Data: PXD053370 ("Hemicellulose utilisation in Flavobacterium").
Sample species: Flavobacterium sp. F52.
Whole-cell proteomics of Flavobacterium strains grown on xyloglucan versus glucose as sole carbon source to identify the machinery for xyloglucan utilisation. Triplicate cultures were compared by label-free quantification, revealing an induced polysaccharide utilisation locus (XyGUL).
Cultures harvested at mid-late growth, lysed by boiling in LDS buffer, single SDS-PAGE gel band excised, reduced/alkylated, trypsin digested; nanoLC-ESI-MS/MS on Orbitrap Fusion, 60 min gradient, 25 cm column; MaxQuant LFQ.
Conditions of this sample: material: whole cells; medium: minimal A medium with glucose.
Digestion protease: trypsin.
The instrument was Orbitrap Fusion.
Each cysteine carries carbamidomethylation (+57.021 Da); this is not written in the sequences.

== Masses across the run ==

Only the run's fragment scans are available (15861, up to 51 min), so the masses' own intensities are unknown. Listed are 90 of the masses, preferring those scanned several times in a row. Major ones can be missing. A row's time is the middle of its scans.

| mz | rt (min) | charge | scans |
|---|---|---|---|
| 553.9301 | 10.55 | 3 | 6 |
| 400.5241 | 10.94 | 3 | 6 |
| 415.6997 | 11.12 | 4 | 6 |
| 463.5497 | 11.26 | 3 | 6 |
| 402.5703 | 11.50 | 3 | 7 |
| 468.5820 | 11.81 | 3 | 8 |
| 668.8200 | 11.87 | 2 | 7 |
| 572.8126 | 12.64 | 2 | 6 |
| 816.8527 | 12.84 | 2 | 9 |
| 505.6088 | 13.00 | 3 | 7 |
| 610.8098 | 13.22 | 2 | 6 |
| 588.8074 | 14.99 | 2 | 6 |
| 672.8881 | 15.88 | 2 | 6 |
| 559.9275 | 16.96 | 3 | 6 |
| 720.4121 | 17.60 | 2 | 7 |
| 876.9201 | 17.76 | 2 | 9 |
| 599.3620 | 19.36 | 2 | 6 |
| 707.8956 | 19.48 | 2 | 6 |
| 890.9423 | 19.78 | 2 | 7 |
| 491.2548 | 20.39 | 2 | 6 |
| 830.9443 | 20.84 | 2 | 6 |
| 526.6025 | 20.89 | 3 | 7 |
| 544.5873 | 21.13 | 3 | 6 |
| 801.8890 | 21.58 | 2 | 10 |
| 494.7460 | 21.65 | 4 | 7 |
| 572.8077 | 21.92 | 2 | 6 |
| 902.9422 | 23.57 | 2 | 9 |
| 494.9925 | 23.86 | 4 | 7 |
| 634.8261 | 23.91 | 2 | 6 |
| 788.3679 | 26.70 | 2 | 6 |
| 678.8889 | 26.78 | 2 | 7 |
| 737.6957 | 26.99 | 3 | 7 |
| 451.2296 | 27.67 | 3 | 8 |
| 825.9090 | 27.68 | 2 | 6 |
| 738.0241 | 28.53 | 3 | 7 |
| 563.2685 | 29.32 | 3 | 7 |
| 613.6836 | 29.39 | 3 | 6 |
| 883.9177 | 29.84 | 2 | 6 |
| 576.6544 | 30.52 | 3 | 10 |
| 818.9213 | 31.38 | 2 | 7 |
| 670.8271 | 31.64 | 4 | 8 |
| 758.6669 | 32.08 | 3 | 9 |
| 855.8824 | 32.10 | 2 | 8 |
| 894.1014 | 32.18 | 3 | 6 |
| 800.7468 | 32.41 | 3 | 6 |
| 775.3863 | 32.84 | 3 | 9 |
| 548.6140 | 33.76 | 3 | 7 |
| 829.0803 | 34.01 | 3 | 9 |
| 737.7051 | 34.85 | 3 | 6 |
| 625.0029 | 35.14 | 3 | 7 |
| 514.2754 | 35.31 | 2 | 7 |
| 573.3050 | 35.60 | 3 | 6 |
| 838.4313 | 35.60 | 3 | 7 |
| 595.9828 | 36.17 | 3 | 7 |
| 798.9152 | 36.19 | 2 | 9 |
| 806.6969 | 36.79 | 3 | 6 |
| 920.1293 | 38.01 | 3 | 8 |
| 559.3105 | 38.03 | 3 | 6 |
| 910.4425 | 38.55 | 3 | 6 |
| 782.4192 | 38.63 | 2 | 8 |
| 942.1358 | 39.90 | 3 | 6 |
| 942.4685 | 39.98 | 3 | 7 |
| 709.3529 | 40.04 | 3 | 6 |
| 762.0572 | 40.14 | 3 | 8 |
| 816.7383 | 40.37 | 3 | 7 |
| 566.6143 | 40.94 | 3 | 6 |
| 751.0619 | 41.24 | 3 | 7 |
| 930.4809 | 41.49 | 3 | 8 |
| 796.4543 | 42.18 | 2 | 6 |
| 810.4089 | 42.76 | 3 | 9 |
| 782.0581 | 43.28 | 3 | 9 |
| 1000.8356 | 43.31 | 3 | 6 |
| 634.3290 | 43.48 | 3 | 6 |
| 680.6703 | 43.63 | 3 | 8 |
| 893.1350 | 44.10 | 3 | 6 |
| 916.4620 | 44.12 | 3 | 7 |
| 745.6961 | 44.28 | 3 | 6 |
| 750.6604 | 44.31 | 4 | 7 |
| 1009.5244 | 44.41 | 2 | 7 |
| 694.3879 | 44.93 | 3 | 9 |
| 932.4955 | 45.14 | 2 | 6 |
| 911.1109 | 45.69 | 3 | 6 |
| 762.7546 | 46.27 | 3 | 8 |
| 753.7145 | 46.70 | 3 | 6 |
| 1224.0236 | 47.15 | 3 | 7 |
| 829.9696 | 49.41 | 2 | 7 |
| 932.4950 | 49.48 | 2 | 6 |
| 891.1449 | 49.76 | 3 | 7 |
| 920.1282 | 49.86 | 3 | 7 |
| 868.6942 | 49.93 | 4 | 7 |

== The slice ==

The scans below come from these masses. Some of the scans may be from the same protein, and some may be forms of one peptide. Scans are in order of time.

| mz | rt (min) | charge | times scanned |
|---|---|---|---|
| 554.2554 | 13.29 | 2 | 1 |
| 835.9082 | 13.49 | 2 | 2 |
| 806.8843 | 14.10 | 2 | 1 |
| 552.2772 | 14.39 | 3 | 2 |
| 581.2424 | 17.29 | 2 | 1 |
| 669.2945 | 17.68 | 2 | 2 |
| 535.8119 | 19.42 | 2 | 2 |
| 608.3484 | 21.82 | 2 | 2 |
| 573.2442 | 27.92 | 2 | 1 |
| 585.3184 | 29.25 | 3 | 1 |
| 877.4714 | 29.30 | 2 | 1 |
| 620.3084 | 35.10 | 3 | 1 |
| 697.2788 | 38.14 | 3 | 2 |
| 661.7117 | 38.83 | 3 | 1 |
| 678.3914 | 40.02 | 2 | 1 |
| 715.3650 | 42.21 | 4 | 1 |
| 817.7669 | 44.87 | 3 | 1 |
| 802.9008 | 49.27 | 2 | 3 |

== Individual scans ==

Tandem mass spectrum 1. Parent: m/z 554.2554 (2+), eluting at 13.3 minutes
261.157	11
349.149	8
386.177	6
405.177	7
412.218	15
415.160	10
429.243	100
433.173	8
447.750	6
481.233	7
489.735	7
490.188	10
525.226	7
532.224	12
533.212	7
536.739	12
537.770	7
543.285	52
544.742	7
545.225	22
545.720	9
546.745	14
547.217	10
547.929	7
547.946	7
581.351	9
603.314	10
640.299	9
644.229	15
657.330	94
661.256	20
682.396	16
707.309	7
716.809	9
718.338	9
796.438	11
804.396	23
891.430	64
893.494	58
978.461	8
Ranked matches:
* ESSFNNPANK: secure
Protein: ATP-dependent Clp protease ATP-binding subunit ClpC (clpC, A0AAC9CY99, Flavobacterium anhuiense)
Peak annotations:
y2	261.157
internal SFN	349.149
y4-17	412.218
y4	429.243
b4-18	433.173
y9^2	489.735
y5	543.285
b5-18	547.217
y6-17	640.299
y6	657.330
b6-18	661.256
y7	804.396
y8	891.430
y9	978.461

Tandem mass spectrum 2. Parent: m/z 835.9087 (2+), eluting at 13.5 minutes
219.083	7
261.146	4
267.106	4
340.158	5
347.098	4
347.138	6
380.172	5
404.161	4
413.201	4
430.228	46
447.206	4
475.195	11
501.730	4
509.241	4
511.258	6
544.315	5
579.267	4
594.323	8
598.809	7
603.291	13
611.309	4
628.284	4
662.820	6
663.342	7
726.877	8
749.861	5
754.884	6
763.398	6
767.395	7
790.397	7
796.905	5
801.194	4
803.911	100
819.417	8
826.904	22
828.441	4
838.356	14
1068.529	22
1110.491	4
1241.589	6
Ranked matches:
* M[Oxidation]AQGAKPGEGGQLPGEK: probable
Protein: Glutamate synthase (NADH) large subunit (SAMN02927916_1754, A0ABY0LKX1, Flavobacterium anhuiense)
Peak annotations:
b3	347.138
b4	404.161
y4-17	413.201
y4	430.228
b5	475.195
y12^2	598.809
b6	603.291
y15^2	726.877
y8-18	767.395
p-64^2	803.911
p-18^2	826.904
y11	1068.529
b12-18	1110.491
b13	1241.589

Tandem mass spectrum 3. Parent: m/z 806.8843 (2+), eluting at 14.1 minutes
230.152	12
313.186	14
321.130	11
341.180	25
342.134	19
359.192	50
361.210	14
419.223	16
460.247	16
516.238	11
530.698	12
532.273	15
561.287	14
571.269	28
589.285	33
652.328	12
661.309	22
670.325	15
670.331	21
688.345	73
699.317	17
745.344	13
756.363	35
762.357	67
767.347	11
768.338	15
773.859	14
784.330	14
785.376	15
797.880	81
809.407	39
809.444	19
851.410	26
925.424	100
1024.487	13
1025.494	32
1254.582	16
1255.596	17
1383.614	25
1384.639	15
Ranked matches:
* TKETEVYTENGVDK: secure
Protein: Outer membrane protein beta-barrel domain-containing protein (SAMN02927916_0623, A0ABY0L8D0, Flavobacterium anhuiense)
Peak annotations:
b2	230.152
b3-18	341.180
b3	359.192
y3	361.210
b4	460.247
y5	532.273
a5	561.287
b5-18	571.269
b5	589.285
y6	661.309
b6-18	670.331
b6	688.345
y7-17	745.344
y13^2	756.363
y7	762.357
p-18^2	797.880
b7	851.410
y8	925.424
y9	1024.487
y11	1254.582
y12	1383.614

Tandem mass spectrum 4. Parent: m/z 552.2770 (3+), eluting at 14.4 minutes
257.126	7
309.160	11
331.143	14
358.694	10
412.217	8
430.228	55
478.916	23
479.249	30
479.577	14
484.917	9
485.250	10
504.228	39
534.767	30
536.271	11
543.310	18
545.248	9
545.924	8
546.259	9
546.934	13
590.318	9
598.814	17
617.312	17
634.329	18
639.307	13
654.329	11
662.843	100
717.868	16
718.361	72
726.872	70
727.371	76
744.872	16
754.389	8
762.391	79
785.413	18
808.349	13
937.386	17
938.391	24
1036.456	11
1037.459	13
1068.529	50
Compared with scan 2, this peptide measures about 15.99 Da lighter. The peaks in common include scan 2's y4, y11, y12^2 and y15^2. Shifted by that mass: scan 2's b3 to 331.143.
Ranked matches:
* MAQGAKPGEGGQLPGEK: secure
Protein: Glutamate synthase (NADH) large subunit (SAMN02927916_1754, A0ABY0LKX1, Flavobacterium anhuiense)
Peak annotations:
b3	331.143
y4-18	412.217
y4	430.228
y15^3	484.917
y15^3+i	485.250
y11^2	534.767
y5	543.310
y12^2	598.814
y13^2	634.329
y14-17^2	654.329
y14^2	662.843
y15-18^2	717.868
y15-17^2	718.361
y15^2	726.872
y15^2+i	727.371
y16^2	762.391
y8	785.413
y11	1068.529

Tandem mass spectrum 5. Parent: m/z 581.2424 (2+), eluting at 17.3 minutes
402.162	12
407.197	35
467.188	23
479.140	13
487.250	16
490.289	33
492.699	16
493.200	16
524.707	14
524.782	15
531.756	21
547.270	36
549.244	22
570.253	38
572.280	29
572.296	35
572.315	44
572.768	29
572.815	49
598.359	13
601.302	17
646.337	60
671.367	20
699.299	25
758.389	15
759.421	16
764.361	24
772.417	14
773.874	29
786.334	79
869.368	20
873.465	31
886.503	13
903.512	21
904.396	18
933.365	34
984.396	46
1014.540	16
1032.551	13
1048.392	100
Ranked matches:
* IDM[Oxidation]SEYMEK: secure
Protein: ATP-dependent Clp protease ATP-binding subunit ClpC (clpC, A0AAC9CY99, Flavobacterium anhuiense)
Peak annotations:
y3	407.197
y7^2	467.188
internal DM[Oxidation]SE	479.140
y8-64^2	492.699
y8-64^2+i	493.200
y8^2	524.707
p-64^2	549.244
y4	570.253
y5	699.299
y6	786.334
y7-64	869.368
y7	933.365
y8-64	984.396
y8	1048.392
Likely co-fragmented peptide: KENSVITLEK [z=2] - y4 490.289, b6 671.367, b7 772.417, y8 903.512, b9 1014.540, y9 1032.551

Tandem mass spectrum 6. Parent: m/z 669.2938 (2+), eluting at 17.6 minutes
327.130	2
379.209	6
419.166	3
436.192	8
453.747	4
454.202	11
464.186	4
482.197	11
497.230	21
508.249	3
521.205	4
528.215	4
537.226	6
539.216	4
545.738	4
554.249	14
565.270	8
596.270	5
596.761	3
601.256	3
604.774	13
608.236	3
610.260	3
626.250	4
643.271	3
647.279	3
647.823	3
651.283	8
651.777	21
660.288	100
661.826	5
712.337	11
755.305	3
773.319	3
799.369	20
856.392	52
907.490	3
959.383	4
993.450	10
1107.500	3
Ranked matches:
* ETNHGSFGEGFR: secure
Protein: Outer membrane protein beta-barrel domain-containing protein (SAMN02927916_0623, A0ABY0L8D0, Flavobacterium anhuiense)
Peak annotations:
b3-18	327.130
y3	379.209
a4	454.202
b4-18	464.186
b4	482.197
y9^2	497.230
y4	508.249
b5-18	521.205
b5	539.216
y10-17^2	545.738
y10^2	554.249
y5	565.270
y11^2	604.774
b6-18	608.236
b6	626.250
p-18^2	660.288
y6	712.337
b7-18	755.305
b7	773.319
y7	799.369
y8	856.392
b9	959.383
y9	993.450
y10	1107.500

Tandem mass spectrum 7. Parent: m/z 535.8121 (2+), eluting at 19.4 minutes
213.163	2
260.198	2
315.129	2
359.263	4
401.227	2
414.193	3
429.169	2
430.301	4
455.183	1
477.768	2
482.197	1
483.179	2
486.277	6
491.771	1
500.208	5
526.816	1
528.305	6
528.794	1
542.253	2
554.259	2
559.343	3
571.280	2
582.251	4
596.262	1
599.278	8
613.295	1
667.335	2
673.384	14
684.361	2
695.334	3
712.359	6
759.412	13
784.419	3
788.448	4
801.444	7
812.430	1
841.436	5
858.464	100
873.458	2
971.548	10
Ranked matches:
* VIGQNEAVLK: secure
Protein: ATP-dependent Clp protease ATP-binding subunit ClpC (clpC, A0AAC9CY99, Flavobacterium anhuiense)
Peak annotations:
y2	260.198
internal NEA	315.129
y3	359.263
y7^2	401.227
internal GQNE	429.169
y4	430.301
y9-17^2	477.768
y9^2	486.277
y5	559.343
y6	673.384
a7	684.361
b7-17	695.334
b7	712.359
y7-17	784.419
y7	801.444
y8-17	841.436
y8	858.464
y9	971.548

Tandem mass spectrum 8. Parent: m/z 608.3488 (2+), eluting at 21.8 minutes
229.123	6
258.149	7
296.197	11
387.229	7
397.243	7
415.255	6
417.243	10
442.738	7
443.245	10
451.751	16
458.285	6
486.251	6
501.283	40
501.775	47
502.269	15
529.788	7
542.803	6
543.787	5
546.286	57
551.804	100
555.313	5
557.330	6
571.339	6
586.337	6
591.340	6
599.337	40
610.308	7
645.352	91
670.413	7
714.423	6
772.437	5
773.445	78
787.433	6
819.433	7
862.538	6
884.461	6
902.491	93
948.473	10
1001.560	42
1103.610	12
Ranked matches:
* ITDLKVDVNAK: secure
Peak annotations:
y7^2	387.229
a4	415.255
b4	443.245
y9^2	501.283
y10-18^2	542.803
y5	546.286
y10^2	551.804
b5	571.339
p-18^2	599.337
y6	645.352
b6	670.413
y7	773.445
y9	1001.560

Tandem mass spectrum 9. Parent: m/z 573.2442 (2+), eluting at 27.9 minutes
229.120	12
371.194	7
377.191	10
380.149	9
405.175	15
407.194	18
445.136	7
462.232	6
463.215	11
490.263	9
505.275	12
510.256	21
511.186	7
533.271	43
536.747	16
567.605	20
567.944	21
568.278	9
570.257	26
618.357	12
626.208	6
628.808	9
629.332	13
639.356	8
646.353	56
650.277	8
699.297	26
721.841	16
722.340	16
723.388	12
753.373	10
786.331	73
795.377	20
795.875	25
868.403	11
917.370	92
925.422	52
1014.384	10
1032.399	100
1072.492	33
Against scan 5, this peptide measures about 16.00 Da lighter. The peaks in common include that scan's y3, y4, y5 and y6. Moved by the same mass: that scan's y7 to 917.370, y8 to 1032.399.
Ranked matches:
* IDMSEYMEK: secure
Protein: ATP-dependent Clp protease ATP-binding subunit ClpC (clpC, A0AAC9CY99, Flavobacterium anhuiense)
Peak annotations:
b2	229.120
y3	407.194
internal MSEY	511.186
y4	570.257
y5	699.297
y6	786.331
y7	917.370
y8-18	1014.384
y8	1032.399
Likely co-fragmented peptide: KFGEAIFGDDKSFEK [z=3] - b4 462.232, y4 510.256, b5 533.271, b6 646.353, y6 753.373, y7 868.403, y8 925.422, y9 1072.492

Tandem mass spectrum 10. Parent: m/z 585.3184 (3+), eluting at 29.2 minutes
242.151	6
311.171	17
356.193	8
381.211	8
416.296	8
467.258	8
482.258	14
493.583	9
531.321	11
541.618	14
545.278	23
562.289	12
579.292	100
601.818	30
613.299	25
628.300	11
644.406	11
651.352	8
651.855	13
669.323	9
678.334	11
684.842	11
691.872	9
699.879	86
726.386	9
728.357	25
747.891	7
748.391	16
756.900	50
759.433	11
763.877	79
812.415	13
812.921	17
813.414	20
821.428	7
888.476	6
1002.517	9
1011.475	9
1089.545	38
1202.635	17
Ranked matches:
* IQNPVISNEDLDKIR: secure
Protein: Glutamate synthase (NADH) large subunit (SAMN02927916_1754, A0ABY0LKX1, Flavobacterium anhuiense)
Peak annotations:
b2	242.151
internal NPV	311.171
b3	356.193
y3	416.296
y4	531.321
y9^2	545.278
y10^2	601.818
y5	644.406
y11^2	651.352
y12^2	699.879
y13-18^2	747.891
y13-17^2	748.391
y13^2	756.900
y6	759.433
y14-17^2	812.415
y14-17^2+i	812.921
y7	888.476
y8	1002.517
y9	1089.545
y10	1202.635

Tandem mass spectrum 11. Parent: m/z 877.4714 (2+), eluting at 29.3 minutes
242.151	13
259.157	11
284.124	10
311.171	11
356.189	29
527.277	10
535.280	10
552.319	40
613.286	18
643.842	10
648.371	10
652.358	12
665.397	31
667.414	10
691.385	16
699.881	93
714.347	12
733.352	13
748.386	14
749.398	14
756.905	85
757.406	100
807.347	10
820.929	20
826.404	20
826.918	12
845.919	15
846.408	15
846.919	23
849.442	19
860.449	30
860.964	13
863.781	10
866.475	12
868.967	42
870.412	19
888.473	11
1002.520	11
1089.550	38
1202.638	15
The same neutral mass as scan 10, at another charge and at about the same time. Shared peaks include scan 10's b2, b3, y7, y8, y9, y10, y12^2 and y13^2.
Ranked matches:
* IQNPVISNEDLDKIR: secure
Protein: Glutamate synthase (NADH) large subunit (SAMN02927916_1754, A0ABY0LKX1, Flavobacterium anhuiense)
Peak annotations:
b2	242.151
internal NPV	311.171
b3	356.189
b5-17	535.280
b5	552.319
b6-17	648.371
b6	665.397
y12^2	699.881
y13-17^2	748.386
y13^2	756.905
y13^2+i	757.406
y14^2	820.929
b8-17	849.442
b8	866.475
p-17^2	868.967
y7	888.473
y8	1002.520
y9	1089.550
y10	1202.638

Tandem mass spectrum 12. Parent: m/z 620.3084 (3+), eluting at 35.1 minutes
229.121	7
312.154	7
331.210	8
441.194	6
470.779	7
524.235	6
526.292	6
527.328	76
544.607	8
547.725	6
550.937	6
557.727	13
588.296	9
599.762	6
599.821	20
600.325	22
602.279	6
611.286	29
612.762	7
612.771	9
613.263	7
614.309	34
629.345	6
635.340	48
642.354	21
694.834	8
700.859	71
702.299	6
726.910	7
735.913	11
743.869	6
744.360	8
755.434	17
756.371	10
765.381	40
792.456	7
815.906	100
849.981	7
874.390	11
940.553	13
Ranked matches:
* DLTEMAEEGKLDPVVGR: secure
Protein: ATP-dependent Clp protease ATP-binding subunit ClpC (clpC, A0AAC9CY99, Flavobacterium anhuiense)
Peak annotations:
b3-18	312.154
y3	331.210
b4-18	441.194
y9^2	470.779
y10-18^2	526.292
y5	527.328
y11^2	599.821
y11^2+i	600.325
p-18^3	614.309
y12^2	635.340
y6	642.354
y13^2	700.859
y7	755.434
y14-18^2	756.371
y14^2	765.381
y15^2	815.906
y9	940.553

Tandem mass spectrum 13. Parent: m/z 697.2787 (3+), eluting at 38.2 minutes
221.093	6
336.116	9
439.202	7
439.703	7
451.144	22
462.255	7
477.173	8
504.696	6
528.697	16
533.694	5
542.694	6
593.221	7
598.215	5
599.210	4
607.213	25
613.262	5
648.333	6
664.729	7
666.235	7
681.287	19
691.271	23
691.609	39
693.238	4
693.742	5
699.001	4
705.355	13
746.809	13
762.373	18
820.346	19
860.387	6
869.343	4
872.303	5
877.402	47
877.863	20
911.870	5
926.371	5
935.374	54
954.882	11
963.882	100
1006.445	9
Ranked matches: unidentified

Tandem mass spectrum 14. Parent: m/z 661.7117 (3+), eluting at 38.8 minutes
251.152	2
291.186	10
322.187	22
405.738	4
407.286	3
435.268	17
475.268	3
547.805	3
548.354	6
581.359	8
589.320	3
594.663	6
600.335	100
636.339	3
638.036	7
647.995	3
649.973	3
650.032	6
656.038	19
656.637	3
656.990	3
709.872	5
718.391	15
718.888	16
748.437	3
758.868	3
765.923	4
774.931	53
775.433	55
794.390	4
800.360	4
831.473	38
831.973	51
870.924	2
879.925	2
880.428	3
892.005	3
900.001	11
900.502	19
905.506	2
Ranked matches:
* AIHILNNLAVDLDHLRR: probable
Protein: ATP-dependent Clp protease ATP-binding subunit ClpC (clpC, A0AAC9CY99, Flavobacterium anhuiense)
Peak annotations:
y4^2	291.186
b3	322.187
b4	435.268
y9^2	547.805
b5	548.354
y4	581.359
y15^3	600.335
y16^3	638.036
p-17^3	656.038
y12-17^2	709.872
y12^2	718.391
y12^2+i	718.888
y13-18^2	765.923
y13^2	774.931
y13^2+i	775.433
y14^2	831.473
y14^2+i	831.973
y15^2	900.001
y15^2+i	900.502

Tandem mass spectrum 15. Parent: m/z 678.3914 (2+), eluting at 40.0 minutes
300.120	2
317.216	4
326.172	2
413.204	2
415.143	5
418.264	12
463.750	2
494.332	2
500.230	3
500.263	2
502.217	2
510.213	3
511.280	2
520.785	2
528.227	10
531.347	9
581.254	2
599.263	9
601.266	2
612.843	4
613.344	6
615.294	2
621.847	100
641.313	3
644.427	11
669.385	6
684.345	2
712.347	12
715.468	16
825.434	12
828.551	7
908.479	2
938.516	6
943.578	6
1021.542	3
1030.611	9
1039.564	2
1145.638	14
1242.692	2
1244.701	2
Ranked matches:
* IPDSGKNAVITIK: probable
Peak annotations:
b3	326.172
b4	413.204
y12-18^2	612.843
y12-17^2	613.344
y12^2	621.847
y6	644.427
p-18^2	669.385
b7	712.347
y9	943.578
y10	1030.611
y11	1145.638
y12	1242.692

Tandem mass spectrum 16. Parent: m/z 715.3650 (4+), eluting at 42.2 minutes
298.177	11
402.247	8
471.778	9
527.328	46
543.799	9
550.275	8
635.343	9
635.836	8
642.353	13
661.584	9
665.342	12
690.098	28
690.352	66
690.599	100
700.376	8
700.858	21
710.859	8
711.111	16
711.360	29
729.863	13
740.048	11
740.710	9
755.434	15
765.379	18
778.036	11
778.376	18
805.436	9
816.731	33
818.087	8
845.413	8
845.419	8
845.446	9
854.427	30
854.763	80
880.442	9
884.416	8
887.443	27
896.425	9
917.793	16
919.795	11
Compared with scan 12, the neutral mass is about 999.53 Da heavier. The peaks in common include that scan's y5, y6, y7, y12^2, y13^2 and y14^2.
Ranked matches:
* TPVLDNFGRDLTEMAEEGKLDPVVGR: probable
Protein: ATP-dependent Clp protease ATP-binding subunit ClpC (clpC, A0AAC9CY99, Flavobacterium anhuiense)
Peak annotations:
b3	298.177
y5	527.328
y12^2	635.343
y6	642.353
b12^2	665.342
y25^4	690.098
y25^4+i	690.352
y25^4+2i	690.599
y13^2	700.858
p-18^4	710.859
p-17^4	711.111
p-17^4+i	711.360
b13^2	729.863
y7	755.434
y14^2	765.379
b21^3	778.036
y21^3	778.376
y22^3	816.731
y23^3	854.427
y23^3+i	854.763
y24^3	887.443
y25^3	919.795

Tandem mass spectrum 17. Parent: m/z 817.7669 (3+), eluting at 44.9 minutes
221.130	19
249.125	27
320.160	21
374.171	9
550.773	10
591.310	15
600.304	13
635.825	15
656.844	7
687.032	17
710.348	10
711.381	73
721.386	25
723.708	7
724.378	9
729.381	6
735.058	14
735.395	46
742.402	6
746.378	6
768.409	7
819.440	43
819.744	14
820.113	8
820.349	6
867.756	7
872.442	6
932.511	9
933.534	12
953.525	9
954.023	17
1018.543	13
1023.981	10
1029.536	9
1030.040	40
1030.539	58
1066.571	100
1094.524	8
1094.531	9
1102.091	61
Ranked matches:
* TFAPEFLNRIDDVIVFNALEK: probable
Protein: ATP-dependent Clp protease ATP-binding subunit ClpC (clpC, A0AAC9CY99, Flavobacterium anhuiense)
Peak annotations:
a2	221.130
b2	249.125
b3	320.160
internal PEF	374.171
b12^2	710.348
y18^3	711.381
y6	721.386
y19^3	735.058
y8	933.534
y16^2	953.525
y16^2+i	954.023
y18^2	1066.571
y19^2	1102.091

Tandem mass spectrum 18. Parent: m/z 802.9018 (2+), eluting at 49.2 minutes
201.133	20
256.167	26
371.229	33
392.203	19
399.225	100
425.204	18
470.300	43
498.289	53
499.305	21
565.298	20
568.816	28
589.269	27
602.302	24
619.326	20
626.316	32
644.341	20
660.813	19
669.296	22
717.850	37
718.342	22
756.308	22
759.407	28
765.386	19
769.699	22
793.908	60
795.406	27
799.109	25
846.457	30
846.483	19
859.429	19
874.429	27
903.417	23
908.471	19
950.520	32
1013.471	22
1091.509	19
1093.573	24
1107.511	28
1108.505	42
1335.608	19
Ranked matches:
* LGVEVGFNYFSSASK: probable
Protein: Outer membrane protein beta-barrel domain-containing protein (SAMN02927916_0623, A0ABY0L8D0, Flavobacterium anhuiense)
Peak annotations:
a4	371.229
b4	399.225
a5	470.300
b5	498.289
y6	626.316
y13^2	717.850
p-18^2	793.908
y8	903.417
y10	1107.511
y12	1335.608

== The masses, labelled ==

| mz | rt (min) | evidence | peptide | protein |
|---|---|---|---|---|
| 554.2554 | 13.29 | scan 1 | ESSFNNPANK | clpC |
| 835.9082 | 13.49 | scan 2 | M[Oxidation]AQGAKPGEGGQLPGEK | Glutamate synthase (NADH) large subunit (A0ABY0LKX1) |
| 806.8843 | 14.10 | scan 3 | TKETEVYTENGVDK | Outer membrane protein beta-barrel domain-containing protein (A0ABY0L8D0) |
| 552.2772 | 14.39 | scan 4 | MAQGAKPGEGGQLPGEK | Glutamate synthase (NADH) large subunit (A0ABY0LKX1) |
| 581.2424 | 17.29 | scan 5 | IDM[Oxidation]SEYMEK | clpC |
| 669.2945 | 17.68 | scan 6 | ETNHGSFGEGFR | Outer membrane protein beta-barrel domain-containing protein (A0ABY0L8D0) |
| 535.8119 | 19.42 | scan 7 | VIGQNEAVLK | clpC |
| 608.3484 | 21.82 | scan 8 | ITDLKVDVNAK | - |
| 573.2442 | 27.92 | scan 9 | IDMSEYMEK | clpC |
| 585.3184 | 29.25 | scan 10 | IQNPVISNEDLDKIR | Glutamate synthase (NADH) large subunit (A0ABY0LKX1) |
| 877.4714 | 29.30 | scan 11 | IQNPVISNEDLDKIR | Glutamate synthase (NADH) large subunit (A0ABY0LKX1) |
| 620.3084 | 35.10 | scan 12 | DLTEMAEEGKLDPVVGR | clpC |
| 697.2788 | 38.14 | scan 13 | unknown | - |
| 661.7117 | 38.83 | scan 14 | AIHILNNLAVDLDHLRR | clpC |
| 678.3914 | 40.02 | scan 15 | IPDSGKNAVITIK | - |
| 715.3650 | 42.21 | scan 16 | TPVLDNFGRDLTEMAEEGKLDPVVGR | clpC |
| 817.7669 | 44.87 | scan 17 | TFAPEFLNRIDDVIVFNALEK | clpC |
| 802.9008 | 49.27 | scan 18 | LGVEVGFNYFSSASK | Outer membrane protein beta-barrel domain-containing protein (A0ABY0L8D0) |

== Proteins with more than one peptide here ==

- Scans 1, 5, 7, 9, 12, 14, 16 and 17: 7 peptides of ATP-dependent Clp protease ATP-binding subunit ClpC (clpC, A0AAC9CY99, Flavobacterium anhuiense). These scans cover residues 45-61, 174-183, 190-215, 540-549, 602-610 and 728-748 of its 848 residues.
- Scans 2, 4, 10 and 11: 2 peptides of Glutamate synthase (NADH) large subunit (SAMN02927916_1754, A0ABY0LKX1, Flavobacterium anhuiense). These scans cover residues 584-598 and 978-994 of its 1529 residues.
- Scans 3, 6 and 18: 3 peptides of Outer membrane protein beta-barrel domain-containing protein (SAMN02927916_0623, A0ABY0L8D0, Flavobacterium anhuiense). These scans cover residues 71-82, 95-109 and 231-244 of its 310 residues.